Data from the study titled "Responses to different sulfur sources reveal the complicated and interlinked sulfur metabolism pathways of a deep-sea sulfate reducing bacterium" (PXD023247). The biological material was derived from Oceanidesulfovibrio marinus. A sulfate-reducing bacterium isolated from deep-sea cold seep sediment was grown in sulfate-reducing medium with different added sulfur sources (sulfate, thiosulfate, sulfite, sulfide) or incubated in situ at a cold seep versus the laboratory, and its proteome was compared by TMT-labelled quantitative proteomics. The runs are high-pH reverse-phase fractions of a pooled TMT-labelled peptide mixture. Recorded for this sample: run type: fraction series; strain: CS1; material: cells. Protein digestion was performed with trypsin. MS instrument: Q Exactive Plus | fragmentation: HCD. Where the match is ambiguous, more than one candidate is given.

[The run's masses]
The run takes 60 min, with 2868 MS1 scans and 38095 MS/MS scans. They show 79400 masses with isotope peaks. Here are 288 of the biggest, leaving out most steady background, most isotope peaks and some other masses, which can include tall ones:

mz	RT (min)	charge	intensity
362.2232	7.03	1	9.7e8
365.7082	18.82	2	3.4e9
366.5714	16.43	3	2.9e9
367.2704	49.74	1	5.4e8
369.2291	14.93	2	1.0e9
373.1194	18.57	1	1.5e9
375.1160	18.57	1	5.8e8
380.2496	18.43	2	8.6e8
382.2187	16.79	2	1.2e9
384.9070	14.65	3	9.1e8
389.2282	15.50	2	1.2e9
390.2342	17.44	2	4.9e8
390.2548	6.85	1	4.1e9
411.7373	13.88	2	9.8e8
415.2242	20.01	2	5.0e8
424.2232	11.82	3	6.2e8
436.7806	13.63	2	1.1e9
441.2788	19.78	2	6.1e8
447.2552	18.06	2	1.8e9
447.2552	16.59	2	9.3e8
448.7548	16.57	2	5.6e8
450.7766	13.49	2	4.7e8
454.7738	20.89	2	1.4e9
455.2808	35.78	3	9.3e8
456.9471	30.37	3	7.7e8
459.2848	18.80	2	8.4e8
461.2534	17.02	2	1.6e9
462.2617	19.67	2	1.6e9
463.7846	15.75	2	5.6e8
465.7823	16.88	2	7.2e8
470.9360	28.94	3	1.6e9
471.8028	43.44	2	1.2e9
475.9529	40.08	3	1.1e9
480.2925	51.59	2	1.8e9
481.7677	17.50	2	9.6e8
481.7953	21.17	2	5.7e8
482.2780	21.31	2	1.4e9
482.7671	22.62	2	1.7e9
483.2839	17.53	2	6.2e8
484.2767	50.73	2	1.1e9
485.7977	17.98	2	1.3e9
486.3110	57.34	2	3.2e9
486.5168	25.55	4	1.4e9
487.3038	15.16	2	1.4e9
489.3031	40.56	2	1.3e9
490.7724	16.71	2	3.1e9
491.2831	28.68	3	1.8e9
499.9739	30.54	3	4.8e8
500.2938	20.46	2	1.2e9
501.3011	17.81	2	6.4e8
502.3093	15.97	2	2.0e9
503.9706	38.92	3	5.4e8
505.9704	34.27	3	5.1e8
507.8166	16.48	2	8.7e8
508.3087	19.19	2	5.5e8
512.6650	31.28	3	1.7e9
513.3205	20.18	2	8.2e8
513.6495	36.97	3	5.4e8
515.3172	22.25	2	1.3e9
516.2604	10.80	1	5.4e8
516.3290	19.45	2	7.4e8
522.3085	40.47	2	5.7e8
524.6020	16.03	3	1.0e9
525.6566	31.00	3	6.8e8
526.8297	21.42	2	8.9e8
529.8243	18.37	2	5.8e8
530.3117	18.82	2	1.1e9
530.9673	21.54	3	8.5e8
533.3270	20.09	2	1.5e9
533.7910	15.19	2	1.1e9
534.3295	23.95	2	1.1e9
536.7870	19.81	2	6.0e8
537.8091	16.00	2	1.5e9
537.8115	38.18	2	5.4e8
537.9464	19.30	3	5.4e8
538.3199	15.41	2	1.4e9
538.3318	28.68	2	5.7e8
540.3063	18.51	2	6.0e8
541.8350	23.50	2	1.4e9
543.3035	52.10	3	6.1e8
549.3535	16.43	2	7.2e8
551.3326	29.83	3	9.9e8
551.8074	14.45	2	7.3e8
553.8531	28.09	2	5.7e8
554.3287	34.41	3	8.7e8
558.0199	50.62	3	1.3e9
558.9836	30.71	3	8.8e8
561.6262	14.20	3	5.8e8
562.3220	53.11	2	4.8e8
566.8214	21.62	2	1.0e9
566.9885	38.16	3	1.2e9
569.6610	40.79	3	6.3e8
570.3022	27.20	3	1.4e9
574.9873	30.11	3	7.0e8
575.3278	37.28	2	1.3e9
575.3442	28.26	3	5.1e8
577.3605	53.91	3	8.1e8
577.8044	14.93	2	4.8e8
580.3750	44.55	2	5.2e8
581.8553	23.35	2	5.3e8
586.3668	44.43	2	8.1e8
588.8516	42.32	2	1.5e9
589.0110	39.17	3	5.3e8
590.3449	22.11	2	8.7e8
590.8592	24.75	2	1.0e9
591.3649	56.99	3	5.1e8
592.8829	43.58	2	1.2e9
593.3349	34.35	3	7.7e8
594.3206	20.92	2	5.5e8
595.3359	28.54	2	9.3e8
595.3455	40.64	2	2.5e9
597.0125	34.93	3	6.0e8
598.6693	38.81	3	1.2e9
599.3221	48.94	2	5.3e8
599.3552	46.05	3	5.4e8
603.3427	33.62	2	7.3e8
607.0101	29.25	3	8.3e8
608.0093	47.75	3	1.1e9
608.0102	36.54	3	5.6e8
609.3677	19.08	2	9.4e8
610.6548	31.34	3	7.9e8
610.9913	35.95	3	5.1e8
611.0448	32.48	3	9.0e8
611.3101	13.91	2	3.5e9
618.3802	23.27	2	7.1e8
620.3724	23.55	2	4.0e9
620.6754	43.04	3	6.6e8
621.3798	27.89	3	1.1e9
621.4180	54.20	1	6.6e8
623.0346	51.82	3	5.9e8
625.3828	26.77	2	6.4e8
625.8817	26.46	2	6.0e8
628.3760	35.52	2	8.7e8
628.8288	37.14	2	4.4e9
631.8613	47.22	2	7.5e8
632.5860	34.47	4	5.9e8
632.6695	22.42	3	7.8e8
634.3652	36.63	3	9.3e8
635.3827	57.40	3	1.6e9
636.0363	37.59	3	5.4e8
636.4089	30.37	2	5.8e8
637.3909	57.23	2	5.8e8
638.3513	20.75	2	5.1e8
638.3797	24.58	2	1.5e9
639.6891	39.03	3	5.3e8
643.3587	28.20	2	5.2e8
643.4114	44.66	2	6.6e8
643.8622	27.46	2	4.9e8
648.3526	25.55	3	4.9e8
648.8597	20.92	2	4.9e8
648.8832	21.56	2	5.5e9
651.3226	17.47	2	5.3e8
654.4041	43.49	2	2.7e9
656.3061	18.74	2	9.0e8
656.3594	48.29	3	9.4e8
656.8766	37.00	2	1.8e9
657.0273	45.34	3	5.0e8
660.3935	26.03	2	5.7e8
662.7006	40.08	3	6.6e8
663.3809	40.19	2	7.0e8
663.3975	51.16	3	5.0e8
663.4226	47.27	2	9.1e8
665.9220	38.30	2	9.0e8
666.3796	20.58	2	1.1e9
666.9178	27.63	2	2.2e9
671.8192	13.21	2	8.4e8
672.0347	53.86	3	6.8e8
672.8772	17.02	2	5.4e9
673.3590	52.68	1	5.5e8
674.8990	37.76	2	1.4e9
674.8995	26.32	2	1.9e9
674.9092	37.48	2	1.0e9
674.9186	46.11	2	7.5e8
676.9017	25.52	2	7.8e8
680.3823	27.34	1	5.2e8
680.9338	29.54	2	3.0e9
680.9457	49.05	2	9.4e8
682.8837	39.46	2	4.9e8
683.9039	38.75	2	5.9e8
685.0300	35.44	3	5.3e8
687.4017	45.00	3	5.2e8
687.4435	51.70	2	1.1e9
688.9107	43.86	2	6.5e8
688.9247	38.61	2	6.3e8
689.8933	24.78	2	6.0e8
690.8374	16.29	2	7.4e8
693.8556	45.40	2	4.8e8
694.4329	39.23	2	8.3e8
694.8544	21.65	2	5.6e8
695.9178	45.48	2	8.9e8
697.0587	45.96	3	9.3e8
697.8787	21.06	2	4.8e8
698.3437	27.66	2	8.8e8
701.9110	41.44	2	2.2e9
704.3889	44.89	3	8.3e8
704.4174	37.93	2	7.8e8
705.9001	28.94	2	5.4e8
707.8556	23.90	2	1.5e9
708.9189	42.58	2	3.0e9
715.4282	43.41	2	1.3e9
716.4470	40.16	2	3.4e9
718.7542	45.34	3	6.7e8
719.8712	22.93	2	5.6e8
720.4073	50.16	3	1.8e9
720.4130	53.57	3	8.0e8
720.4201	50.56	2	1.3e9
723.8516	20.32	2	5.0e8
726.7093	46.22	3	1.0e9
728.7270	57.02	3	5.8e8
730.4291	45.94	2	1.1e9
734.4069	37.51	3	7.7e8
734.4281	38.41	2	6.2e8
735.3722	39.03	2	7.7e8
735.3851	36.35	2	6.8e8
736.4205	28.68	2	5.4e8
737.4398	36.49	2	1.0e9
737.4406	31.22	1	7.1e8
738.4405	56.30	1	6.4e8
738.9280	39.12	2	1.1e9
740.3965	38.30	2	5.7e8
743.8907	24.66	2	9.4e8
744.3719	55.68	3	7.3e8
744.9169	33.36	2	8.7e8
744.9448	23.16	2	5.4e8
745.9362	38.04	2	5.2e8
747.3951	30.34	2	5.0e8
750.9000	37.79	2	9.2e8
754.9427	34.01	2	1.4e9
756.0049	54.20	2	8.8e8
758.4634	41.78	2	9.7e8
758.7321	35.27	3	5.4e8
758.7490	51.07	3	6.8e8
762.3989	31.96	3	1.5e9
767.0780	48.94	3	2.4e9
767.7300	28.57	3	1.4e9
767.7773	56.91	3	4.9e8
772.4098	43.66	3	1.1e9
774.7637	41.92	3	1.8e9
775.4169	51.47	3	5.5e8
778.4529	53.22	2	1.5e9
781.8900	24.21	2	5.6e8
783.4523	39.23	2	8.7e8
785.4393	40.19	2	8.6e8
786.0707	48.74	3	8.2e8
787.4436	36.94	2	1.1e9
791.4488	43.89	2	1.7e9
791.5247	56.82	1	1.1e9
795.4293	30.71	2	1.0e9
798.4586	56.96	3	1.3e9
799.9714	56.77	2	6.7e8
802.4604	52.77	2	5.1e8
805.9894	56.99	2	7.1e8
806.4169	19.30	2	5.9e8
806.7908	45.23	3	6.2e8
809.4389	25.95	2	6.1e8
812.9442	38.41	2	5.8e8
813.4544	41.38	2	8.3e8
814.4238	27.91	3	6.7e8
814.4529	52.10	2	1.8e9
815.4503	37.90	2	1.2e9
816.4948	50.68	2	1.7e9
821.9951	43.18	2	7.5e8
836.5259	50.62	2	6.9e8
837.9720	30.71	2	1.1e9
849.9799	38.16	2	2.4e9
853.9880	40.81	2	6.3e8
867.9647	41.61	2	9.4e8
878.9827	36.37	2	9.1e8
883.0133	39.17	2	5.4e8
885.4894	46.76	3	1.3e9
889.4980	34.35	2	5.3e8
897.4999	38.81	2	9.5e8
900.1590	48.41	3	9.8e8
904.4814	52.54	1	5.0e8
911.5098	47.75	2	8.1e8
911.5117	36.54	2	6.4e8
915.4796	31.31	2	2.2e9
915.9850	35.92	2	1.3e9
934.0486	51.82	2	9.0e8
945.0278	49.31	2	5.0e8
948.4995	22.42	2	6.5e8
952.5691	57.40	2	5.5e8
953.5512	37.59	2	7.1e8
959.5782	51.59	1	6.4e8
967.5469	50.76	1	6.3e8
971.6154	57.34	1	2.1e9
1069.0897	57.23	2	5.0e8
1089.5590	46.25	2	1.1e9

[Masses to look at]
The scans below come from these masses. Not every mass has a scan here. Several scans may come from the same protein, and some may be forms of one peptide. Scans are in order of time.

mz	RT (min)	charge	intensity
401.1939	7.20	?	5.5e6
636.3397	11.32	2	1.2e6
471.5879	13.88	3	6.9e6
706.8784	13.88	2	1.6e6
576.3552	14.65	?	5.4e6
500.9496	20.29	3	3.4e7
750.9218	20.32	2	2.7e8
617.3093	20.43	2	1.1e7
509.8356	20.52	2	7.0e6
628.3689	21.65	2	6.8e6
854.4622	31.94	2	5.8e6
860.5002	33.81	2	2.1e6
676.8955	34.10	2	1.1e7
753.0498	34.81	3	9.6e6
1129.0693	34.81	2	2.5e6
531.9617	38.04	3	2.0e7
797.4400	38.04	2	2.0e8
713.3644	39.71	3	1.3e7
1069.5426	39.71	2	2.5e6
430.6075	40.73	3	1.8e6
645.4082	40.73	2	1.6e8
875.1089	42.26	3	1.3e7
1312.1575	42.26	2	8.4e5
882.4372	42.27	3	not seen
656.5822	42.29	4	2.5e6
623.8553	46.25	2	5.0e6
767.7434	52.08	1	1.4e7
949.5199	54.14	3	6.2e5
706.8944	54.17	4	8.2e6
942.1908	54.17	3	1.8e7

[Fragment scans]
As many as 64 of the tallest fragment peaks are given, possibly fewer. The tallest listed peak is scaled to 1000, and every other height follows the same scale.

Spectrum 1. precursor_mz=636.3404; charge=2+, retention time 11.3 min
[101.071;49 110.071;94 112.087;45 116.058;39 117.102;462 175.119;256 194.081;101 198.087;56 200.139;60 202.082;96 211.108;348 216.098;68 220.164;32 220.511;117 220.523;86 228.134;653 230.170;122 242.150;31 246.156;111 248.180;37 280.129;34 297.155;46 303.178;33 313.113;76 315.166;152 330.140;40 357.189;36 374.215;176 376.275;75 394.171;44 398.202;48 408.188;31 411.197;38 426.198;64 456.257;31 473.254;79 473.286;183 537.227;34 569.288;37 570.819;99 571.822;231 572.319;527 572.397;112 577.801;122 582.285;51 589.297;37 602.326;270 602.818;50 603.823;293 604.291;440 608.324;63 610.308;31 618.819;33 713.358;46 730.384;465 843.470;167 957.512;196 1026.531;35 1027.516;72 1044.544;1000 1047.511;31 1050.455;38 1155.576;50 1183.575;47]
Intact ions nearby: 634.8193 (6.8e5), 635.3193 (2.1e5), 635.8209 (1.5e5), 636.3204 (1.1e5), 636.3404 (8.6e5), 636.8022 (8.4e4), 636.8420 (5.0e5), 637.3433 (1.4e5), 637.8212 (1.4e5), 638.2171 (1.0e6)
Proposed peptide: VQSNLQEVQAR (secure)
Source protein: Glutamine--fructose-6-phosphate aminotransferase [isomerizing] (glmS, A0ABX6NHY8)
Fragment annotation: 101.071 is imm. Q; 112.087 is imm. R-NH3; 175.119 is y1; 198.087 is int(QS-H2O); 200.139 is a2; 202.082 is int(SN); 211.108 is b2-NH3; 216.098 is int(QS); 228.134 is b2; 242.150 is int(LQ); 246.156 is y2; 297.155 is b3-H2O; 315.166 is b3; 330.140 is int(QSN); 357.189 is y3-NH3; 374.215 is y3; 411.197 is b4-H2O; 456.257 is y4-NH3; 473.286 is y4; 577.801 is y10-H2O 2+; 602.326 is y5; 713.358 is y6-NH3; 730.384 is y6; 843.470 is y7; 957.512 is y8; 1026.531 is b9; 1027.516 is y9-NH3; 1044.544 is y9; 1155.576 is y10-NH3

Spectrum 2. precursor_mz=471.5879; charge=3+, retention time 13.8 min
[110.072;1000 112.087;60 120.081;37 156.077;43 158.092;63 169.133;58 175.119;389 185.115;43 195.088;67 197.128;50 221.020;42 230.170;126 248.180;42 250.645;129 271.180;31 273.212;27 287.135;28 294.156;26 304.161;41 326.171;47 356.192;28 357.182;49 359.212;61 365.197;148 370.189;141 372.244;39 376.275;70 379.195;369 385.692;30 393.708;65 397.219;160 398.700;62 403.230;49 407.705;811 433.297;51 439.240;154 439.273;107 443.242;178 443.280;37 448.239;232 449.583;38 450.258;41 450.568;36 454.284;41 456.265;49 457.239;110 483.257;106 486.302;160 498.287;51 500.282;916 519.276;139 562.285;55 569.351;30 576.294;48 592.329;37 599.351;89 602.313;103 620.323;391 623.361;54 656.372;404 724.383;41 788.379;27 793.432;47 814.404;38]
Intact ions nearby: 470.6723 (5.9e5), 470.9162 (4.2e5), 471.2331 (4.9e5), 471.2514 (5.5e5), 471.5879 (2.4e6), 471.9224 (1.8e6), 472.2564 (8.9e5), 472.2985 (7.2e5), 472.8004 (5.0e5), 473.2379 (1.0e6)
Proposed peptide: [+229.1629]-W[+31.9898]ATHGVPVER (probable)
Source protein: Glutamine--fructose-6-phosphate aminotransferase [isomerizing] (glmS, A0ABX6NHY8)
Fragment annotation: 110.072 is imm. H; 112.087 is imm. R-NH3; 158.092 is y1-NH3; 169.133 is int(VP-CO); 175.119 is y1; 195.088 is int(HG); 197.128 is int(VP); 230.170 is tag ion; 250.645 is y4 2+; 287.135 is y2-NH3; 294.156 is int(HGV); 304.161 is y2; 326.171 is int(PVE); 370.189 is b4-H2O 2+; 379.195 is b4 2+; 397.219 is y7 2+; 398.700 is b5-H2O 2+; 403.230 is y3; 407.705 is b5 2+; 448.239 is b1; 457.239 is b6 2+; 483.257 is y9 2+; 500.282 is y4; 519.276 is b2; 592.329 is a3; 599.351 is y5; 602.313 is b3-H2O; 620.323 is b3; 656.372 is y6; 793.432 is y7; 814.404 is b5

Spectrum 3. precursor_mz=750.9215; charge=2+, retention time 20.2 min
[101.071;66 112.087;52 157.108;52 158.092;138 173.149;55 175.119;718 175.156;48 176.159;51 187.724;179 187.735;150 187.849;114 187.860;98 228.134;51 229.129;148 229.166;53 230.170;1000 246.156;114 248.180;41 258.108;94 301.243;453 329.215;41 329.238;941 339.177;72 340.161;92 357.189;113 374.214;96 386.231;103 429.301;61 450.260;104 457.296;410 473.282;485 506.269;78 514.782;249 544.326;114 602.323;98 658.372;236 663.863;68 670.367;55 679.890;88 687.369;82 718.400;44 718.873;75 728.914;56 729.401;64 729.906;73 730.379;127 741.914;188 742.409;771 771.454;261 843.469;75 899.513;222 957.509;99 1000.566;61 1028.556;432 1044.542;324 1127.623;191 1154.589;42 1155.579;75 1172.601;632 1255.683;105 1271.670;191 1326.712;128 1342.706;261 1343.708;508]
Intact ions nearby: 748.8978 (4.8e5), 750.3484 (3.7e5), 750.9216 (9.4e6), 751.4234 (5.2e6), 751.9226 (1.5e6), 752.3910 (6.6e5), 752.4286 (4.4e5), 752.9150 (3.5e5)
Compared with scan 1, this peptide measures about 229.16 Da heavier. The peaks in common include scan 1's y2, y3, y4, y5, y6, y7, y8 and y9. Moved by the same mass: scan 1's b2 to 457.296, b3 to 544.326, b9 to 1255.683.
Proposed peptide: [+229.1629]-VQSNLQEVQAR (secure)
Source protein: Glutamine--fructose-6-phosphate aminotransferase [isomerizing] (glmS, A0ABX6NHY8)
Fragment annotation: 101.071 is imm. Q; 112.087 is imm. R-NH3; 157.108 is y1-H2O; 158.092 is y1-NH3; 175.119 is y1; 228.134 is int(NL); 229.129 is y2-NH3; 230.170 is tag ion; 246.156 is y2; 258.108 is int(QE); 301.243 is a1; 329.238 is b1; 357.189 is y3-NH3; 374.214 is y3; 429.301 is a2; 457.296 is b2; 473.282 is y4; 544.326 is b3; 602.323 is y5; 658.372 is b4; 730.379 is y6; 741.914 is prec-H2O 2+; 742.409 is prec-NH3 2+; 771.454 is b5; 843.469 is y7; 899.513 is b6; 957.509 is y8; 1000.566 is a7; 1028.556 is b7; 1044.542 is y9; 1127.623 is b8; 1154.589 is y10-H2O; 1155.579 is y10-NH3; 1172.601 is y10; 1255.683 is b9; 1326.712 is b10

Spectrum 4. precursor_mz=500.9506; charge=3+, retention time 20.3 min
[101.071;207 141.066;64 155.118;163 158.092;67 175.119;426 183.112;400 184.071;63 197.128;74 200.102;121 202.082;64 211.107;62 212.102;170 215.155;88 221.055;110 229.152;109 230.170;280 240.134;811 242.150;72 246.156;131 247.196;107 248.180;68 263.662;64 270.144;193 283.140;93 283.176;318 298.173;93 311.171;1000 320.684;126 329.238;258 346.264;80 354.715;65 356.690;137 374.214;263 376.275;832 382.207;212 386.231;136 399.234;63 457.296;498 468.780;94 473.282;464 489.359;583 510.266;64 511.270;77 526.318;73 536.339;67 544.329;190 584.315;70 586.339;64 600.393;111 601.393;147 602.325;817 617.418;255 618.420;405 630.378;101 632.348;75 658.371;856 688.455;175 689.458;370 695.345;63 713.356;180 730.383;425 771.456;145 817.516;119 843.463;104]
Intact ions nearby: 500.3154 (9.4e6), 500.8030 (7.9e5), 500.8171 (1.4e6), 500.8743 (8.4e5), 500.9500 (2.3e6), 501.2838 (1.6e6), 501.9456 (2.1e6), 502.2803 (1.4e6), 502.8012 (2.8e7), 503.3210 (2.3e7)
Same neutral mass as scan 3, in a different charge state and at about the same time. Recurring here: scan 3's b5, y1, y2, y3, y4, y5, y6 and y7.
Proposed peptide: [+229.1629]-VQSNLQEVQAR (secure)
Source protein: Glutamine--fructose-6-phosphate aminotransferase [isomerizing] (glmS, A0ABX6NHY8)
Fragment annotation: 101.071 is imm. Q; 158.092 is y1-NH3; 175.119 is y1; 230.170 is tag ion; 246.156 is y2; 329.238 is b1; 356.690 is y6-H2O 2+; 374.214 is y3; 457.296 is b2; 473.282 is y4; 526.318 is b3-H2O; 544.329 is b3; 584.315 is y5-H2O; 602.325 is y5; 630.378 is a4; 658.371 is b4; 713.356 is y6-NH3; 730.383 is y6; 771.456 is b5; 843.463 is y7

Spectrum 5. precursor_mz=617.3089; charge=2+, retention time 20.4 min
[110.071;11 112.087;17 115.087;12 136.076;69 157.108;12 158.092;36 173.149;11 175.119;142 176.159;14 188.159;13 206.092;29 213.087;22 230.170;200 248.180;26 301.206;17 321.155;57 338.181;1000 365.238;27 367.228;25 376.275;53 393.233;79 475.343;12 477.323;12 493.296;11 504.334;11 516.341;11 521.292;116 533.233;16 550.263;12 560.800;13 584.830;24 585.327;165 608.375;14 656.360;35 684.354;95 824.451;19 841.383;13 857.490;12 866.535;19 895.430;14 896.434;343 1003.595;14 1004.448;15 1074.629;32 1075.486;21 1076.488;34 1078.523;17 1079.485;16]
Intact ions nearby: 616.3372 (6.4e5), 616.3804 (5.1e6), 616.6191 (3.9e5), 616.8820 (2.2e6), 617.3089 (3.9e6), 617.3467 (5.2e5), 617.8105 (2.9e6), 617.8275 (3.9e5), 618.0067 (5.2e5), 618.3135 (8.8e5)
Proposed peptide: [+229.1629]-YQYPDYR (probable)
Source protein: Beta sliding clamp (DQK91_03980, A0A6P1ZNG6)
Fragment annotation: 112.087 is imm. R-NH3; 136.076 is imm. Y; 157.108 is y1-H2O; 158.092 is y1-NH3; 175.119 is y1; 213.087 is int(PD); 230.170 is tag ion; 321.155 is y2-NH3; 338.181 is y2; 365.238 is a1; 393.233 is b1; 493.296 is a2; 521.292 is b2; 533.233 is y4-NH3; 550.263 is y4; 656.360 is a3; 684.354 is b3; 841.383 is y6; 896.434 is b5

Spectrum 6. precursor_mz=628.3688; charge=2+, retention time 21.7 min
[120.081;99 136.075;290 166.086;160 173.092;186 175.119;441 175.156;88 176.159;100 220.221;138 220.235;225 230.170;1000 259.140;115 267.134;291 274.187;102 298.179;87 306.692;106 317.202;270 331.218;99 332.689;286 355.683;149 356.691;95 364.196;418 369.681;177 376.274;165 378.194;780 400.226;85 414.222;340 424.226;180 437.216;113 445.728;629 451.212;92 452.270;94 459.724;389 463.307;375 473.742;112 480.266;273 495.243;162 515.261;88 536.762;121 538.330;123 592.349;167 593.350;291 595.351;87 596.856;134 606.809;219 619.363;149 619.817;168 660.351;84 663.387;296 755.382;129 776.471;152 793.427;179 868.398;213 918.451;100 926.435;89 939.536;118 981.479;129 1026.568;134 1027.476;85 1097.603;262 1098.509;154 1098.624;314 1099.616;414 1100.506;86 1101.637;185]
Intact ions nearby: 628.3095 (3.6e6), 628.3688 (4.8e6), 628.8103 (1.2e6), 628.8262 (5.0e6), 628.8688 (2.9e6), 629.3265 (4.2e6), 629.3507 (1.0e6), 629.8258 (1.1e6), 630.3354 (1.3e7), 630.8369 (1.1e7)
Proposed peptide: [+229.1629]-SYLSEAK[+229.1629] (probable)
Source protein: Phosphatidic acid phosphatase type 2/haloperoxidase domain-containing protein (DQK91_20290, A0A6P1ZF11)
Fragment annotation: 136.075 is imm. Y; 230.170 is tag ion; 317.202 is b1; 376.274 is y1; 452.270 is a2; 480.266 is b2; 593.350 is b3; 619.363 is prec-H2O 2+; 663.387 is y4; 776.471 is y5; 939.536 is y6

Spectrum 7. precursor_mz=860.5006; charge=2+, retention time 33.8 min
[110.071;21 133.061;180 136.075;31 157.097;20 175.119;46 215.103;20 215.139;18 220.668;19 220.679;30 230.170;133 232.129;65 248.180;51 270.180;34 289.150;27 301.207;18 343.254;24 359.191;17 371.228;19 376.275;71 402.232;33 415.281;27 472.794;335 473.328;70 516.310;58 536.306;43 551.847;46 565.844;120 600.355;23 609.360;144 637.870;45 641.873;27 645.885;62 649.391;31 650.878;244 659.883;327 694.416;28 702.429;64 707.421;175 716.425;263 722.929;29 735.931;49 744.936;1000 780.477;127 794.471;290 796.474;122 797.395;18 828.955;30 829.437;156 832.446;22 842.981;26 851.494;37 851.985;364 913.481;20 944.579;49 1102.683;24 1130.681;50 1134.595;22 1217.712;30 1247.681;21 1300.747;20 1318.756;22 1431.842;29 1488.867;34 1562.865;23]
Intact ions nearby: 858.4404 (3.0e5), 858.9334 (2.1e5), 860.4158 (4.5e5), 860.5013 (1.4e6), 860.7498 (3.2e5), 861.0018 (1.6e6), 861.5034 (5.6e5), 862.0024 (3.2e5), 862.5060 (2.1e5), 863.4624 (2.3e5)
Proposed peptide: [+229.1629]-LK[+229.1629]EDSVSTLGVN (secure)
Source protein: Beta sliding clamp (DQK91_03980, A0A6P1ZNG6)
Fragment annotation: 133.061 is y1; 157.097 is int(GV); 215.103 is y2-NH3; 215.139 is int(TL); 230.170 is tag ion; 232.129 is y2; 270.180 is int(LGV); 289.150 is y3; 343.254 is b1; 359.191 is int(STLG); 371.228 is int(TLGV); 402.232 is y4; 565.844 is b6 2+; 600.355 is b7-H2O 2+; 609.360 is b7 2+; 650.878 is b8-H2O 2+; 659.883 is b8 2+; 707.421 is b9-H2O 2+; 716.425 is b9 2+; 735.931 is b10-H2O 2+; 744.936 is b10 2+; 794.471 is b11 2+; 851.494 is prec-H2O 2+; 851.985 is prec-NH3 2+; 944.579 is b4; 1102.683 is a6; 1130.681 is b6; 1217.712 is b7; 1300.747 is b8-H2O; 1318.756 is b8; 1431.842 is b9; 1488.867 is b10

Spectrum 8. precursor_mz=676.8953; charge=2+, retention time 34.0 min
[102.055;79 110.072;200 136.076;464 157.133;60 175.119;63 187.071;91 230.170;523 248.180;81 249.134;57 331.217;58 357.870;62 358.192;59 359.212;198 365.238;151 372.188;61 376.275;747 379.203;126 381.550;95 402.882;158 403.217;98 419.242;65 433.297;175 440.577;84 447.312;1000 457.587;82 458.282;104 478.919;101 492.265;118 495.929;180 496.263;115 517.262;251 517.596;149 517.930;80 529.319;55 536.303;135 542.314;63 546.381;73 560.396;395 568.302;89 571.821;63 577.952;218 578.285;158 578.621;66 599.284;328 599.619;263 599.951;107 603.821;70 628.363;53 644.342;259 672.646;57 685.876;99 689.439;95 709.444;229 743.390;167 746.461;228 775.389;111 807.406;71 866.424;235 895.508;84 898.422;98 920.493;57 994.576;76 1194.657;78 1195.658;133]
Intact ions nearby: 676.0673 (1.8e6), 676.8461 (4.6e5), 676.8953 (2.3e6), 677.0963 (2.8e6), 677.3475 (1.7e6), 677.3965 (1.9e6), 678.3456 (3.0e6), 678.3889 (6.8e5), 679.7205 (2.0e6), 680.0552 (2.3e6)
Proposed peptide: [+229.1629]-EVADYLGK[+229.1629] (secure)
Source protein: Glutamine--fructose-6-phosphate aminotransferase [isomerizing] (glmS, A0ABX6NHY8)
Fragment annotation: 102.055 is imm. E; 136.076 is imm. Y; 230.170 is tag ion; 331.217 is a1; 359.212 is b1; 376.275 is y1; 433.297 is y2; 458.282 is b2; 529.319 is b3; 546.381 is y3; 644.342 is b4; 709.444 is y4; 807.406 is b5; 895.508 is y6; 920.493 is b6; 994.576 is y7

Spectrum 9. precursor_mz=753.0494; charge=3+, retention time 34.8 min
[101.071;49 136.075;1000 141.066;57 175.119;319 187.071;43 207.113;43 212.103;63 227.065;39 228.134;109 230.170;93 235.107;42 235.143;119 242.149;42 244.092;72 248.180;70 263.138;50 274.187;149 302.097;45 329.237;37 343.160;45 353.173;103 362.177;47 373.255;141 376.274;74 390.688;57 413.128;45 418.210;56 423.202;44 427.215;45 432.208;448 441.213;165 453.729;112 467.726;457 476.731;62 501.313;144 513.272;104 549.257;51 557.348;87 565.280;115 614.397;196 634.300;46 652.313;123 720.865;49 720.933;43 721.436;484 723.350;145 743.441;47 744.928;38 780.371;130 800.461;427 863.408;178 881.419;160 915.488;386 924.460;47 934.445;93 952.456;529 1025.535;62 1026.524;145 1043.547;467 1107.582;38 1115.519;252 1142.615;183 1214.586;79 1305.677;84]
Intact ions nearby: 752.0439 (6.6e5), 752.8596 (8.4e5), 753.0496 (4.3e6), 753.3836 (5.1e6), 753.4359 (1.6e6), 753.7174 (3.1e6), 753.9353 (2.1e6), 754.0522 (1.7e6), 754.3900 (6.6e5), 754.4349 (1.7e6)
Proposed peptide: [+229.1629]-GYDSAGTAYVQDGELQVVR (secure)
Source protein: Glutamine--fructose-6-phosphate aminotransferase [isomerizing] (glmS, A0ABX6NHY8)
Fragment annotation: 101.071 is imm. Q; 136.075 is imm. Y; 175.119 is y1; 187.071 is int(GE); 207.113 is int(AY-CO); 228.134 is int(VQ); 230.170 is tag ion; 235.107 is int(AY); 235.143 is int(YV-CO); 242.149 is int(LQ); 244.092 is int(QD); 263.138 is int(YV); 274.187 is y2; 302.097 is int(DGE); 343.160 is int(VQD); 373.255 is y3; 501.313 is y4; 513.272 is y9-H2O 2+; 565.280 is b3; 614.397 is y5; 634.300 is b4-H2O; 652.313 is b4; 723.350 is b5; 743.441 is y6; 780.371 is b6; 800.461 is y7; 863.408 is b7-H2O; 881.419 is b7; 915.488 is y8; 924.460 is a8; 934.445 is b8-H2O; 952.456 is b8; 1025.535 is y9-H2O; 1026.524 is y9-NH3; 1043.547 is y9; 1115.519 is b9; 1142.615 is y10; 1214.586 is b10; 1305.677 is y11

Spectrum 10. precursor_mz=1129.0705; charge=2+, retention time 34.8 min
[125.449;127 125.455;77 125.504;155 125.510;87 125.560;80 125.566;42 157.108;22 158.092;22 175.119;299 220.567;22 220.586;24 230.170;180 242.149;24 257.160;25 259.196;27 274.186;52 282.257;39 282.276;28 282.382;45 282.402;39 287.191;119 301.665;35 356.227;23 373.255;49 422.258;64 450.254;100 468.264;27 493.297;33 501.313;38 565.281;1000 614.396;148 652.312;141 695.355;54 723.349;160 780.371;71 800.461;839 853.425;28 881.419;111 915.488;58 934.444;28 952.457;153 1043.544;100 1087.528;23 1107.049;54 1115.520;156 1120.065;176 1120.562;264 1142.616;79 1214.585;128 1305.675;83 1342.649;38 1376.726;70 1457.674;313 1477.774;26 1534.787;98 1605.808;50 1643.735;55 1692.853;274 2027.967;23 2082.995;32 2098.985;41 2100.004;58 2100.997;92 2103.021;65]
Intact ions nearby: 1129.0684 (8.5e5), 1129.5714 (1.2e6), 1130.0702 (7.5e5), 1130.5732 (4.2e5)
Same neutral mass as scan 9, in a different charge state and at about the same time. Shared peaks include that scan's y3, y4, y5, y7, y8, y9, y10 and y11.
Proposed peptide: [+229.1629]-GYDSAGTAYVQDGELQVVR (secure)
Source protein: Glutamine--fructose-6-phosphate aminotransferase [isomerizing] (glmS, A0ABX6NHY8)
Fragment annotation: 157.108 is y1-H2O; 158.092 is y1-NH3; 175.119 is y1; 230.170 is tag ion; 242.149 is int(LQ); 257.160 is y2-NH3; 259.196 is a1; 274.186 is y2; 287.191 is b1; 356.227 is y3-NH3; 373.255 is y3; 422.258 is a2; 450.254 is b2; 501.313 is y4; 565.281 is b3; 614.396 is y5; 652.312 is b4; 695.355 is a5; 723.349 is b5; 780.371 is b6; 800.461 is y7; 853.425 is a7; 881.419 is b7; 915.488 is y8; 934.444 is b8-H2O; 952.457 is b8; 1043.544 is y9; 1087.528 is a9; 1115.520 is b9; 1120.065 is prec-H2O 2+; 1120.562 is prec-NH3 2+; 1142.616 is y10; 1214.585 is b10; 1305.675 is y11; 1342.649 is b11; 1376.726 is y12; 1457.674 is b12; 1477.774 is y13; 1534.787 is y14; 1605.808 is y15; 1643.735 is b14; 1692.853 is y16

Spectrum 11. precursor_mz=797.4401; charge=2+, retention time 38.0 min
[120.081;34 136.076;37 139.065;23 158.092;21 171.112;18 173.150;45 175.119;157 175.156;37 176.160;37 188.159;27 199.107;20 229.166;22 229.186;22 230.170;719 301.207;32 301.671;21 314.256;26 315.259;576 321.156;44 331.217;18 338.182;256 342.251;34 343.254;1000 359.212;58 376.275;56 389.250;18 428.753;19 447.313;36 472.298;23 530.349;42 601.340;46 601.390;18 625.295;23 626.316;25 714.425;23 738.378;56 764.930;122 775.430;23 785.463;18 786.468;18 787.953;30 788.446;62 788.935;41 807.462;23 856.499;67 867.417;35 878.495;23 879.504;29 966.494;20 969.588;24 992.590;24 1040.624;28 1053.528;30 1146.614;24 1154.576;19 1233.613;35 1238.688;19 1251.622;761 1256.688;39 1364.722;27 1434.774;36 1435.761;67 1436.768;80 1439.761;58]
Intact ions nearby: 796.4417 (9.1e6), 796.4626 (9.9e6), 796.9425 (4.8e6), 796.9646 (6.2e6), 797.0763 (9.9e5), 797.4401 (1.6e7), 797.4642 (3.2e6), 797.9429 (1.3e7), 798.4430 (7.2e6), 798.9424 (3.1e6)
Proposed peptide: [+229.1629]-IPTSVEIASEYR (secure)
Source protein: Glutamine--fructose-6-phosphate aminotransferase [isomerizing] (glmS, A0ABX6NHY8)
Fragment annotation: 136.076 is imm. Y; 158.092 is y1-NH3; 171.112 is int(PT-CO); 175.119 is y1; 199.107 is int(PT); 230.170 is tag ion; 315.259 is a1; 321.156 is y2-NH3; 338.182 is y2; 343.254 is b1; 625.295 is y5; 626.316 is y11 2+; 738.378 is y6; 788.446 is prec-H2O 2+; 788.935 is prec-NH3 2+; 856.499 is b6; 867.417 is y7; 966.494 is y8; 969.588 is b7; 1040.624 is b8; 1053.528 is y9; 1154.576 is y10; 1233.613 is y11-H2O; 1238.688 is b10-H2O; 1251.622 is y11; 1256.688 is b10
Apparently also in the isolation window: [+229.1629]-ELELATMQAK[+229.1629] (2+), giving 376.275 is y1; 447.313 is y2; 472.298 is b2; 601.340 is b3; 714.425 is b4; 785.463 is b5; 807.462 is y5; 878.495 is y6

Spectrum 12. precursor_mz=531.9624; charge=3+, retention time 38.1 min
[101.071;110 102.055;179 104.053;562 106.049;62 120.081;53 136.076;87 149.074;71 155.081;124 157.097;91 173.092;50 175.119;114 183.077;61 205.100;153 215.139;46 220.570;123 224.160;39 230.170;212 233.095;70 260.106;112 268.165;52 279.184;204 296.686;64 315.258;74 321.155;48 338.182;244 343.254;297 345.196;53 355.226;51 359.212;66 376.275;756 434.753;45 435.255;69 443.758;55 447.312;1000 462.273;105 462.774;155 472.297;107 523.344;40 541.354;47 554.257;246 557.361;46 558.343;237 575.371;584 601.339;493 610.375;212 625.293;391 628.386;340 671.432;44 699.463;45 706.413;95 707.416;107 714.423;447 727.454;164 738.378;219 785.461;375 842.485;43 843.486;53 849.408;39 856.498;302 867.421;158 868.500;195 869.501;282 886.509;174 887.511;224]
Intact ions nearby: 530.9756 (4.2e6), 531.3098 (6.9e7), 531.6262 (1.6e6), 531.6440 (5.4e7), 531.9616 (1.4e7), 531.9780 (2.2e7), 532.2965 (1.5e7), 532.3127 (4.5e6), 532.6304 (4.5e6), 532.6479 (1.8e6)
Same neutral mass as scan 11, at another charge and at about the same time. The peaks in common include that scan's b1, b6, y1, y2, y5, y6 and y7.
Proposed peptide: [+229.1629]-IPTSVEIASEYR (secure)
Source protein: Glutamine--fructose-6-phosphate aminotransferase [isomerizing] (glmS, A0ABX6NHY8)
Fragment annotation: 102.055 is imm. E; 136.076 is imm. Y; 175.119 is y1; 230.170 is tag ion; 315.258 is a1; 321.155 is y2-NH3; 338.182 is y2; 343.254 is b1; 523.344 is b3-H2O; 541.354 is b3; 554.257 is y4; 610.375 is b4-H2O; 625.293 is y5; 628.386 is b4; 699.463 is a5; 727.454 is b5; 738.378 is y6; 849.408 is y7-H2O; 856.498 is b6; 867.421 is y7
Apparently also in the isolation window: [+229.1629]-ELELATMQAK[+229.1629] (3+), giving 376.275 is y1; 447.312 is y2; 472.297 is b2; 575.371 is y3; 601.339 is b3; 706.413 is y4; 714.423 is b4; 785.461 is b5; 886.509 is b6

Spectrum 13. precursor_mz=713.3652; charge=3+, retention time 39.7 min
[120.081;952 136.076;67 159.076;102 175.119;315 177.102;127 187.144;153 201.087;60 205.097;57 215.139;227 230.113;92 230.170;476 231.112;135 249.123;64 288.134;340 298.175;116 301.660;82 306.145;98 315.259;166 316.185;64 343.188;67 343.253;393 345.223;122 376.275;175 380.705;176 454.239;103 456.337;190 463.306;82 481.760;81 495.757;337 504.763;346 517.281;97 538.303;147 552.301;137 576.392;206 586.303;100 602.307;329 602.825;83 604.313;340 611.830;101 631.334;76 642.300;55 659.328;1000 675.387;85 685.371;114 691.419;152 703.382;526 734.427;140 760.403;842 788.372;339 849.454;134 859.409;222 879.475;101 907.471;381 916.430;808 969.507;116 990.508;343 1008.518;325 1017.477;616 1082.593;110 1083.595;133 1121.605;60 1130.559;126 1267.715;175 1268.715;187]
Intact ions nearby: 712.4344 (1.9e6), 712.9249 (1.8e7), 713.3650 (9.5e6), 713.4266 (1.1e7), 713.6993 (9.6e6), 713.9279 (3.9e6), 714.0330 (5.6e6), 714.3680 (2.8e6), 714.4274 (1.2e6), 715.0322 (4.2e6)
Proposed peptide: [+229.1629]-ASESVGFTLTGAEGPC[+57.0215]GIR (secure)
Source protein: Beta sliding clamp (DQK91_03980, A0A6P1ZNG6)
Fragment annotation: 120.081 is imm. F; 159.076 is int(TG); 175.119 is y1; 177.102 is int(GF-CO); 187.144 is int(TL-CO); 201.087 is int(AE); 205.097 is int(GF); 215.139 is int(TL); 230.113 is int(TGA); 230.170 is tag ion; 231.112 is int(FT-H2O); 249.123 is int(FT); 288.134 is int(GFT-H2O); 298.175 is int(TLT-H2O); 301.660 is y5 2+; 306.145 is int(GFT); 316.185 is int(TLT); 345.223 is y3; 517.281 is b3; 586.303 is b4-H2O; 602.307 is y5; 604.313 is b4; 642.300 is y6-NH3; 659.328 is y6; 675.387 is a5; 685.371 is b5-H2O; 703.382 is b5; 760.403 is b6; 788.372 is y7; 859.409 is y8; 879.475 is a7; 907.471 is b7; 916.430 is y9; 990.508 is b8-H2O; 1008.518 is b8; 1017.477 is y10; 1121.605 is b9; 1130.559 is y11

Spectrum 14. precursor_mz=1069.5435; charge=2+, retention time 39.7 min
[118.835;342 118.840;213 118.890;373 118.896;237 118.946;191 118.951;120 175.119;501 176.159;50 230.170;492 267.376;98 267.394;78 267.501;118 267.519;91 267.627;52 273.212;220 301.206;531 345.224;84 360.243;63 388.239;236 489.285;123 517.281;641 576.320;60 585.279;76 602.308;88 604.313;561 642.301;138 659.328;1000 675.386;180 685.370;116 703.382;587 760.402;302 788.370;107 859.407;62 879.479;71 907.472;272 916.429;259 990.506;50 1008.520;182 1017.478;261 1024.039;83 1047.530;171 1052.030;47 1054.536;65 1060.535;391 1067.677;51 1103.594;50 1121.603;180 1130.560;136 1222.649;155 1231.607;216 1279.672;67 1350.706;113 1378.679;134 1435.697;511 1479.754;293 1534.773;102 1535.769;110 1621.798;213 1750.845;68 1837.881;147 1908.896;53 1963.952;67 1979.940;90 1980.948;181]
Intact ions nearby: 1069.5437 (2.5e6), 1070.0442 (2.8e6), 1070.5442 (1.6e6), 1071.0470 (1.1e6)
Same neutral mass as scan 13, at another charge and at about the same time. The peaks in common include that scan's y3, y5, y6, y7, y8, y9, y10 and y11.
Proposed peptide: [+229.1629]-ASESVGFTLTGAEGPC[+57.0215]GIR (secure)
Source protein: Beta sliding clamp (DQK91_03980, A0A6P1ZNG6)
Fragment annotation: 175.119 is y1; 230.170 is tag ion; 273.212 is a1; 301.206 is b1; 345.224 is y3; 360.243 is a2; 388.239 is b2; 489.285 is a3; 517.281 is b3; 576.320 is a4; 585.279 is y5-NH3; 602.308 is y5; 604.313 is b4; 642.301 is y6-NH3; 659.328 is y6; 675.386 is a5; 685.370 is b5-H2O; 703.382 is b5; 760.402 is b6; 788.370 is y7; 859.407 is y8; 879.479 is a7; 907.472 is b7; 916.429 is y9; 990.506 is b8-H2O; 1008.520 is b8; 1017.478 is y10; 1060.535 is prec-H2O 2+; 1103.594 is b9-H2O; 1121.603 is b9; 1130.560 is y11; 1222.649 is b10; 1231.607 is y12; 1279.672 is b11; 1350.706 is b12; 1378.679 is y13; 1435.697 is y14; 1479.754 is b13; 1534.773 is y15; 1535.769 is y15 13C; 1621.798 is y16; 1750.845 is y17; 1837.881 is y18; 1963.952 is b18

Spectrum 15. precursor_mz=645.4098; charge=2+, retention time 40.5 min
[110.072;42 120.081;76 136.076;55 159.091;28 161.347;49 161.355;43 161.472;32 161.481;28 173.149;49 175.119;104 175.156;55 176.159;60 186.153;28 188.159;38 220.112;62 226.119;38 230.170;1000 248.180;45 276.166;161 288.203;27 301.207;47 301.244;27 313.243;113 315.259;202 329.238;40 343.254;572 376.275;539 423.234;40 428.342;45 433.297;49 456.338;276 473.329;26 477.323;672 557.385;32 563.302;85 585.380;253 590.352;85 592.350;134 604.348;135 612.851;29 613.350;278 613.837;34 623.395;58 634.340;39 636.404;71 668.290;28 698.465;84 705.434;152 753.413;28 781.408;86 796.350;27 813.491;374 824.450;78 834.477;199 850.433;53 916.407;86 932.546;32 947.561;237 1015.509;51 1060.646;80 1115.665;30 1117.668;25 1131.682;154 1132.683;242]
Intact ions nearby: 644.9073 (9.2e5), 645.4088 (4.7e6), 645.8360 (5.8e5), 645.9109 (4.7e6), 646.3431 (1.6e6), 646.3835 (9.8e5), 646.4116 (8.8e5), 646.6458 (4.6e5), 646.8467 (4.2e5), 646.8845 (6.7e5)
Proposed peptide: [+229.1629]-LIELDTK[+229.1629] (secure)
Source protein: Glutamine--fructose-6-phosphate aminotransferase [isomerizing] (glmS, A0ABX6NHY8)
Fragment annotation: 230.170 is tag ion; 315.259 is a1; 343.254 is b1; 376.275 is y1; 428.342 is a2; 456.338 is b2; 477.323 is y2; 557.385 is a3; 585.380 is b3; 592.350 is y3; 636.404 is prec-H2O 2+; 698.465 is b4; 705.434 is y4; 813.491 is b5; 834.477 is y5; 947.561 is y6

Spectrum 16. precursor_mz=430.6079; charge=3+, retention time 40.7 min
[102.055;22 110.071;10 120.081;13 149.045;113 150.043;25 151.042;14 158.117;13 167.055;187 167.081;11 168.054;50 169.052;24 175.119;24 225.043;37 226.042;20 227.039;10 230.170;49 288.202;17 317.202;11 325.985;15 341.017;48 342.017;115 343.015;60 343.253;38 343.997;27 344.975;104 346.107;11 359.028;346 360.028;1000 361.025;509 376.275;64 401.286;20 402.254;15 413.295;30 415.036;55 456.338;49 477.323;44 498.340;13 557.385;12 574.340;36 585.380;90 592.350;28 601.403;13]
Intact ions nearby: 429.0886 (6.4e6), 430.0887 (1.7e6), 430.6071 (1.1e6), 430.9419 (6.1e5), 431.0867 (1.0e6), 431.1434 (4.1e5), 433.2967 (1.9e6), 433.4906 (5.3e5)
The same neutral mass as scan 15, at another charge and at about the same time. Shared peaks include that scan's b1, b2, b3, y1, y2 and y3.
Proposed peptide: [+229.1629]-LIELDTK[+229.1629] (probable)
Source protein: Glutamine--fructose-6-phosphate aminotransferase [isomerizing] (glmS, A0ABX6NHY8)
Fragment annotation: 102.055 is imm. E; 230.170 is tag ion; 343.253 is b1; 376.275 is y1; 456.338 is b2; 477.323 is y2; 557.385 is a3; 574.340 is y3-H2O; 585.380 is b3; 592.350 is y3

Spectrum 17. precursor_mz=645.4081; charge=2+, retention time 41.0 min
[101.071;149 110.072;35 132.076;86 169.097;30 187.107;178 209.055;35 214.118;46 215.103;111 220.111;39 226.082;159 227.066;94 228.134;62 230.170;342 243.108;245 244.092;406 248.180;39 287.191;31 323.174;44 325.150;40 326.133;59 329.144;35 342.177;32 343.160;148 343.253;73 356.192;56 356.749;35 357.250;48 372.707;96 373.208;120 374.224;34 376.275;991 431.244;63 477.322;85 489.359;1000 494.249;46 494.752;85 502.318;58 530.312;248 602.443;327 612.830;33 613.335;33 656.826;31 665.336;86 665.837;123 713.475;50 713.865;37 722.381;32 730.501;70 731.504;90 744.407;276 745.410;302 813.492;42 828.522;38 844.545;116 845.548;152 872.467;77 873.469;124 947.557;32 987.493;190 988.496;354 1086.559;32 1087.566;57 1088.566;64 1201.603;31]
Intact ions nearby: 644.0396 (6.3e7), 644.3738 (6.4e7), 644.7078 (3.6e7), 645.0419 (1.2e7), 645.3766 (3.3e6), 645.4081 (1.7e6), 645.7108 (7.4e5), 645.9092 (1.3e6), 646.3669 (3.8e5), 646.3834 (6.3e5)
The same neutral mass as scan 16, at another charge and at about the same time. Recurring here: that scan's b1, y1 and y2.
Proposed peptide: [+229.1629]-LIELDTK[+229.1629] (probable)
Source protein: Glutamine--fructose-6-phosphate aminotransferase [isomerizing] (glmS, A0ABX6NHY8)
Fragment annotation: 230.170 is tag ion; 343.253 is b1; 376.275 is y1; 477.322 is y2; 813.492 is b5; 947.557 is y6
Apparently also in the isolation window: [+229.1629]-GSGVDVQDVNQLIK[+229.1629] (3+), giving 374.224 is b2; 431.244 is b3; 489.359 is y2; 530.312 is b4; 602.443 is y3; 730.501 is y4; 744.407 is b6; 844.545 is y5; 872.467 is b7; 987.493 is b8; 1086.559 is b9

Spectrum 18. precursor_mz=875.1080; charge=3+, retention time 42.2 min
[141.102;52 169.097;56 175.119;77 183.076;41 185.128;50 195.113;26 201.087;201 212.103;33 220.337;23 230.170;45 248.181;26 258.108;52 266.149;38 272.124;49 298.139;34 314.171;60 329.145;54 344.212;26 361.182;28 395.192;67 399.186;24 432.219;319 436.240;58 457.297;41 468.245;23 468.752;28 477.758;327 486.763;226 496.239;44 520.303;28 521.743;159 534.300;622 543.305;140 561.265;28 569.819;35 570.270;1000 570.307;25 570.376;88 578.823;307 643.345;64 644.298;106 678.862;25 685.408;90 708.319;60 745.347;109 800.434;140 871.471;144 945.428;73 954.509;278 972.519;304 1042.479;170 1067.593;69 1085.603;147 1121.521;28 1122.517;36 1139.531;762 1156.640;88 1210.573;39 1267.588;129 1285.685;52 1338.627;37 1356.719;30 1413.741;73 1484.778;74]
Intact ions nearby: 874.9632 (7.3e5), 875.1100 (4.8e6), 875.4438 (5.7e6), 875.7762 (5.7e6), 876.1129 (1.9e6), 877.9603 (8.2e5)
Proposed peptide: [+229.1629]-NLLDDATLAEAGAPPAETPDAGER (secure)
Source protein: Tetratricopeptide repeat protein (DQK91_20635, A0A6P1ZCB6)
Fragment annotation: 141.102 is int(AP-CO); 169.097 is int(AP); 175.119 is y1; 183.076 is int(AE-H2O); 185.128 is int(LA); 195.113 is int(PP); 201.087 is int(AE); 230.170 is tag ion; 258.108 is int(EAG); 266.149 is int(APP); 272.124 is int(AEA); 298.139 is int(PAE); 314.171 is int(LAE); 329.145 is int(AEAG); 344.212 is b1; 361.182 is y3; 395.192 is int(PPAE); 399.186 is int(PAET); 432.219 is y4; 457.297 is b2; 496.239 is int(PPAET); 521.743 is y10 2+; 561.265 is y11-H2O 2+; 570.270 is y11 2+; 570.376 is b3; 644.298 is y6; 685.408 is b4; 745.347 is y7; 800.434 is b5; 871.471 is b6; 945.428 is y9; 954.509 is b7-H2O; 972.519 is b7; 1042.479 is y10; 1067.593 is b8-H2O; 1085.603 is b8; 1121.521 is y11-H2O; 1122.517 is y11-H2O 13C; 1139.531 is y11; 1156.640 is b9; 1210.573 is y12; 1267.588 is y13; 1285.685 is b10; 1338.627 is y14; 1356.719 is b11; 1413.741 is b12; 1484.778 is b13

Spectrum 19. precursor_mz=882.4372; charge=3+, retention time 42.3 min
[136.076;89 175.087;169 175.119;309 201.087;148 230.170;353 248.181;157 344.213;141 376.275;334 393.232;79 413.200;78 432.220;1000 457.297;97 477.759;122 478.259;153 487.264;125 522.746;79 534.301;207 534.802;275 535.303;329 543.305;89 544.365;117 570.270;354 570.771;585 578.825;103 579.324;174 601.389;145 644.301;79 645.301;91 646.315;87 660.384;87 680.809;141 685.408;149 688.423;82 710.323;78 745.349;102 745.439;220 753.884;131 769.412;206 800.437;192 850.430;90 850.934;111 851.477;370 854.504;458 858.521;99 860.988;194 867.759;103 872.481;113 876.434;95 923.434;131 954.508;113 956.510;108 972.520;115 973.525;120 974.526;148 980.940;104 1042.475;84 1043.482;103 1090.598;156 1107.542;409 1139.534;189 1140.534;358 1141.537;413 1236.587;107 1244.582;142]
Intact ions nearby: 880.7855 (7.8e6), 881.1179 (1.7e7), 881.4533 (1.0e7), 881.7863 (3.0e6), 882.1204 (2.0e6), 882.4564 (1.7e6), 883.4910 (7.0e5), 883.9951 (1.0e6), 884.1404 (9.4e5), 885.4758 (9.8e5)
Proposed peptide: unidentified

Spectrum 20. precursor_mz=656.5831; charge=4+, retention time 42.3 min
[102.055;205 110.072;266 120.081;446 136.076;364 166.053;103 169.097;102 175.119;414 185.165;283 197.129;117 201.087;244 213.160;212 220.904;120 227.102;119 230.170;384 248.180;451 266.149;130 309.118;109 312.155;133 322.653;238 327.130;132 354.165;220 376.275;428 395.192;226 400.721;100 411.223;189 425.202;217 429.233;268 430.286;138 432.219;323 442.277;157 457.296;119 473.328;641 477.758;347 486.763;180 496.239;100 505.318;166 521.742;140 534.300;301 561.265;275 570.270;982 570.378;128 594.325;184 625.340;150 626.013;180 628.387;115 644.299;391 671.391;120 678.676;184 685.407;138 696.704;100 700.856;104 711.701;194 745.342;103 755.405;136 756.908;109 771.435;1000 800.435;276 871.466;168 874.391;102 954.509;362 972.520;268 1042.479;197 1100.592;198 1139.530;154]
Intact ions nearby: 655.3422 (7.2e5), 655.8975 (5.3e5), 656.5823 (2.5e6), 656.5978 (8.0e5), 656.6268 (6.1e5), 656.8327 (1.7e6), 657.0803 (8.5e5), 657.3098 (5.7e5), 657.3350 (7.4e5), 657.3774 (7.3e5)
The same neutral mass as scan 18, at another charge and at about the same time. Shared peaks include scan 18's y1, y4, y6, y7, y10, y10 2+, y11 and y11 2+.
Proposed peptide: [+229.1629]-NLLDDATLAEAGAPPAETPDAGER (secure)
Source protein: Tetratricopeptide repeat protein (DQK91_20635, A0A6P1ZCB6)
Fragment annotation: 102.055 is imm. E; 175.119 is y1; 230.170 is tag ion; 266.149 is int(APP); 322.653 is y6 2+; 395.192 is int(PPAE); 432.219 is y4; 457.296 is b2; 496.239 is int(PPAET); 521.742 is y10 2+; 561.265 is y11-H2O 2+; 570.270 is y11 2+; 570.378 is b3; 644.299 is y6; 685.407 is b4; 745.342 is y7; 800.435 is b5; 871.466 is b6; 874.391 is y8; 954.509 is b7-H2O; 972.520 is b7; 1042.479 is y10; 1139.530 is y11

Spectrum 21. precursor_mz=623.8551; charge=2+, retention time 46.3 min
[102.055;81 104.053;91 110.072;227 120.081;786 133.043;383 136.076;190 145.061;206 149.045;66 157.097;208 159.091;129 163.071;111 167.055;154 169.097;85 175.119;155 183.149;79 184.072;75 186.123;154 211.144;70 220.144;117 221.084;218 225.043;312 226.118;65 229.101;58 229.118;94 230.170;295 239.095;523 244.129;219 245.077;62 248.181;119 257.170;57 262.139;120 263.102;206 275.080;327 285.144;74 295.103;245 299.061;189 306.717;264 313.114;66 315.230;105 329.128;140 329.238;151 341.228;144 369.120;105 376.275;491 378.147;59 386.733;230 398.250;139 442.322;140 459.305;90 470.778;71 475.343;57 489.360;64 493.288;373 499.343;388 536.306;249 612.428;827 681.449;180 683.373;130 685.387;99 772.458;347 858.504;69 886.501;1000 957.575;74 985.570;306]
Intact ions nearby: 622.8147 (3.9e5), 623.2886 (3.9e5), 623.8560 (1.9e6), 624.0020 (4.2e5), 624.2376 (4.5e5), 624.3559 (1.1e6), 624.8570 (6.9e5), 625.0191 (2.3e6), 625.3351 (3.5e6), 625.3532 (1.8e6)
Proposed peptide: [+229.1629]-VIGLC[+57.0215]NVVGS (secure)
Source protein: Glutamine--fructose-6-phosphate aminotransferase [isomerizing] (glmS, A0ABX6NHY8)
Fragment annotation: 133.043 is imm. C(cam); 145.061 is y2-H2O; 163.071 is y2; 230.170 is tag ion; 244.129 is y3-H2O; 262.139 is y3; 329.238 is b1; 442.322 is b2; 499.343 is b3; 612.428 is b4; 772.458 is b5; 858.504 is a6; 886.501 is b6; 957.575 is a7; 985.570 is b7

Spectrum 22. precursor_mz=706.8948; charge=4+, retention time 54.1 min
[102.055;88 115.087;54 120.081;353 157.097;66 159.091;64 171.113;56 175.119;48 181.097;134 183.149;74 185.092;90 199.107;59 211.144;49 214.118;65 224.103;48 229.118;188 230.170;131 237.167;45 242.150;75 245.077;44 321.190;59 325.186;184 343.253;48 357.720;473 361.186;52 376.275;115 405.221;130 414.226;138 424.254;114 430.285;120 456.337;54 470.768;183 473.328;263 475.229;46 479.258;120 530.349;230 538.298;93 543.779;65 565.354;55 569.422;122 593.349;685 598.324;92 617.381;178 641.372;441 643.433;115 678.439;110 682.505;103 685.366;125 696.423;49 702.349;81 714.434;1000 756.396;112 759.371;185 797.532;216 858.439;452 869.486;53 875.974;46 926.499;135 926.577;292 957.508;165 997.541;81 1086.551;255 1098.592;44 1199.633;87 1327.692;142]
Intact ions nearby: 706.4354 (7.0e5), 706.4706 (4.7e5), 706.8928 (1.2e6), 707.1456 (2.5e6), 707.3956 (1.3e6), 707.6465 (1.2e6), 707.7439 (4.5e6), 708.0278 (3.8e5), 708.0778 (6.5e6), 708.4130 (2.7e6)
Proposed peptide: [+229.1629]-ELDDGVVEIQPINVNFVPSGPK[+229.1629] (secure)
Source protein: Tetratricopeptide repeat protein (DQK91_20635, A0A6P1ZCB6)
Fragment annotation: 102.055 is imm. E; 120.081 is imm. F; 157.097 is int(GV); 183.149 is int(PI-CO); 185.092 is int(PS); 211.144 is int(PI); 214.118 is int(NV); 229.118 is int(LD); 230.170 is tag ion; 237.167 is y2 2+; 242.150 is int(IQ); 325.186 is int(PIN); 357.720 is y5 2+; 361.186 is int(VNF); 376.275 is y1; 424.254 is int(PINV); 473.328 is y2; 475.229 is int(NVNF); 530.349 is y3; 538.298 is int(PINVN); 617.381 is y4; 685.366 is int(PINVNF); 696.423 is y5-H2O; 702.349 is b4; 714.434 is y5; 759.371 is b5; 858.439 is b6; 957.508 is b7; 1086.551 is b8; 1199.633 is b9; 1327.692 is b10
Apparently also in the isolation window: [+229.1629]-LLILDEPTAGLDPQQIR (3+), giving 175.119 is y1; 456.337 is b2; 569.422 is b3; 641.372 is y5; 682.505 is b4; 756.396 is y6; 797.532 is b5; 869.486 is y7; 926.499 is y8; 926.577 is b6; 997.541 is y9; 1098.592 is y10

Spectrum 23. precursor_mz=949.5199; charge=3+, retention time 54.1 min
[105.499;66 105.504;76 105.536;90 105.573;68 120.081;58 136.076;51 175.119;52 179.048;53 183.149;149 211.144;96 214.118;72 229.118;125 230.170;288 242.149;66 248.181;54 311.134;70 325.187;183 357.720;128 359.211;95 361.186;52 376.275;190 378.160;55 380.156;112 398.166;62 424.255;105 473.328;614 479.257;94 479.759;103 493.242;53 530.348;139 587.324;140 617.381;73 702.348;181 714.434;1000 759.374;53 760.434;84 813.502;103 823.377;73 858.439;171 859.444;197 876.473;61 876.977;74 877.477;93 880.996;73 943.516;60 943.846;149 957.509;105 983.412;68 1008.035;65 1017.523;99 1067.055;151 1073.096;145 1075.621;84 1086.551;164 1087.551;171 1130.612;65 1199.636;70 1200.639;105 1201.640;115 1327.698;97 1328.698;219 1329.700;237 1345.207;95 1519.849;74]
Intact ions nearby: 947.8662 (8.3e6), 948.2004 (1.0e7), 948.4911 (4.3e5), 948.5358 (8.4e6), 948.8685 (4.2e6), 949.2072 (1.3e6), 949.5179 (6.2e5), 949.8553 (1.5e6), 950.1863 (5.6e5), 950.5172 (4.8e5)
Proposed peptide: not identified

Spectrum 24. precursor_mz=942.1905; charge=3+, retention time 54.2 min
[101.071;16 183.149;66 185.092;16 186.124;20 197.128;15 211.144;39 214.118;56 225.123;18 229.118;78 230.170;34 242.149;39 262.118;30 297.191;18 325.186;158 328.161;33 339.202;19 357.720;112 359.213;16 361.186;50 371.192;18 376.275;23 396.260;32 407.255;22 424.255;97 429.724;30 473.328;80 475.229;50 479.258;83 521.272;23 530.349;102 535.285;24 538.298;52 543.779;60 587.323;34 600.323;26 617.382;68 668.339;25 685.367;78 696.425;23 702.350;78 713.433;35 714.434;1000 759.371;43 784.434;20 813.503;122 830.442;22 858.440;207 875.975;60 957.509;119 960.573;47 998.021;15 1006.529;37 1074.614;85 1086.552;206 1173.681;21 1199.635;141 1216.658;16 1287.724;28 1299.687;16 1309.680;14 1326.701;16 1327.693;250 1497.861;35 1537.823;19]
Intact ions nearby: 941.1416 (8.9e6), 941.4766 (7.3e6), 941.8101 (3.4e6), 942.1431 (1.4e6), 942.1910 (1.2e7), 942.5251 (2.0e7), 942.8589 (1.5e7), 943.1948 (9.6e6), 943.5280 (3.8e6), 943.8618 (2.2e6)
The same neutral mass as scan 22, in a different charge state and at about the same time. Recurring here: scan 22's b9, b10, y1, y2, y3, y4, y5 and y5 2+.
Proposed peptide: [+229.1629]-ELDDGVVEIQPINVNFVPSGPK[+229.1629] (secure)
Source protein: Tetratricopeptide repeat protein (DQK91_20635, A0A6P1ZCB6)
Fragment annotation: 101.071 is imm. Q; 183.149 is int(PI-CO); 185.092 is int(PS); 186.124 is int(NV-CO); 197.128 is int(VP); 211.144 is int(PI); 214.118 is int(NV); 229.118 is int(LD); 230.170 is tag ion; 242.149 is int(IQ); 262.118 is int(NF); 325.186 is int(PIN); 328.161 is int(NVN); 339.202 is int(IQP); 357.720 is y5 2+; 359.213 is b1; 361.186 is int(VNF); 371.192 is int(EIQ); 376.275 is y1; 407.255 is y6 2+; 424.255 is int(PINV); 473.328 is y2; 475.229 is int(NVNF); 530.349 is y3; 538.298 is int(PINVN); 587.323 is b3; 617.382 is y4; 685.367 is int(PINVNF); 696.425 is y5-H2O; 702.350 is b4; 714.434 is y5; 759.371 is b5; 813.503 is y6; 830.442 is a6; 858.440 is b6; 957.509 is b7; 960.573 is y7; 1074.614 is y8; 1086.552 is b8; 1173.681 is y9; 1199.635 is b9; 1287.724 is y10; 1309.680 is b10-H2O; 1327.693 is b10; 1497.861 is y12; 1537.823 is b12

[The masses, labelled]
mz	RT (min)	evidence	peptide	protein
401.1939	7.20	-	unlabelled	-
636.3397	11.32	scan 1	VQSNLQEVQAR	glmS
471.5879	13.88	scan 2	[+229.1629]-W[+31.9898]ATHGVPVER	glmS
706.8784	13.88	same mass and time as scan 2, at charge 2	[+229.1629]-W[+31.9898]ATHGVPVER	glmS
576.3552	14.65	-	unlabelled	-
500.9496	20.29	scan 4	[+229.1629]-VQSNLQEVQAR	glmS
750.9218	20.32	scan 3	[+229.1629]-VQSNLQEVQAR	glmS
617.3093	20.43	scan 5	[+229.1629]-YQYPDYR	Beta sliding clamp (A0A6P1ZNG6)
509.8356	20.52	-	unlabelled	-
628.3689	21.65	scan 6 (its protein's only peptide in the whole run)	[+229.1629]-SYLSEAK[+229.1629]	Phosphatidic acid phosphatase type 2/haloperoxidase domain-containing protein (A0A6P1ZF11) (rests on one peptide)
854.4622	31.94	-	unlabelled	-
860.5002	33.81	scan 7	[+229.1629]-LK[+229.1629]EDSVSTLGVN	Beta sliding clamp (A0A6P1ZNG6)
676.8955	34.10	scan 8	[+229.1629]-EVADYLGK[+229.1629]	glmS
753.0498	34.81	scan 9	[+229.1629]-GYDSAGTAYVQDGELQVVR	glmS
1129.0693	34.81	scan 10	[+229.1629]-GYDSAGTAYVQDGELQVVR	glmS
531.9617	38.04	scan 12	[+229.1629]-IPTSVEIASEYR	glmS
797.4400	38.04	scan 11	[+229.1629]-IPTSVEIASEYR	glmS
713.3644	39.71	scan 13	[+229.1629]-ASESVGFTLTGAEGPC[+57.0215]GIR	Beta sliding clamp (A0A6P1ZNG6)
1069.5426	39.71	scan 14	[+229.1629]-ASESVGFTLTGAEGPC[+57.0215]GIR	Beta sliding clamp (A0A6P1ZNG6)
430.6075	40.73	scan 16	[+229.1629]-LIELDTK[+229.1629]	glmS
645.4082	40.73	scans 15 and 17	[+229.1629]-LIELDTK[+229.1629]	glmS
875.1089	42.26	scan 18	[+229.1629]-NLLDDATLAEAGAPPAETPDAGER	Tetratricopeptide repeat protein (A0A6P1ZCB6)
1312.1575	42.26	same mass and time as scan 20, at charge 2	[+229.1629]-NLLDDATLAEAGAPPAETPDAGER	Tetratricopeptide repeat protein (A0A6P1ZCB6)
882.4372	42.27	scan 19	unlabelled	-
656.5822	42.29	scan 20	[+229.1629]-NLLDDATLAEAGAPPAETPDAGER	Tetratricopeptide repeat protein (A0A6P1ZCB6)
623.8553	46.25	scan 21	[+229.1629]-VIGLC[+57.0215]NVVGS	glmS
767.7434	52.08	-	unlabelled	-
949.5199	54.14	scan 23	unlabelled	-
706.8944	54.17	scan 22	[+229.1629]-ELDDGVVEIQPINVNFVPSGPK[+229.1629]	Tetratricopeptide repeat protein (A0A6P1ZCB6)
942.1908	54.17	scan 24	[+229.1629]-ELDDGVVEIQPINVNFVPSGPK[+229.1629]	Tetratricopeptide repeat protein (A0A6P1ZCB6)

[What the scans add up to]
- Scans 1, 2, 3, 4, 8, 9, 10, 11, 12, 15, 16, 17 and 21: 7 peptides of Glutamine--fructose-6-phosphate aminotransferase [isomerizing] (glmS, A0ABX6NHY8). These scans cover residues 28-46, 51-57, 75-84, 329-340, 378-387, 539-549 and 593-600 of its 615 residues.
- Scans 5, 7, 13 and 14: 3 peptides of Beta sliding clamp (DQK91_03980, A0A6P1ZNG6). These scans cover residues 247-253, 259-270 and 343-361 of its 388 residues.
- Scans 18, 20, 22 and 24: 2 peptides of Tetratricopeptide repeat protein (DQK91_20635, A0A6P1ZCB6). These scans cover residues 65-86 and 269-292 of its 302 residues.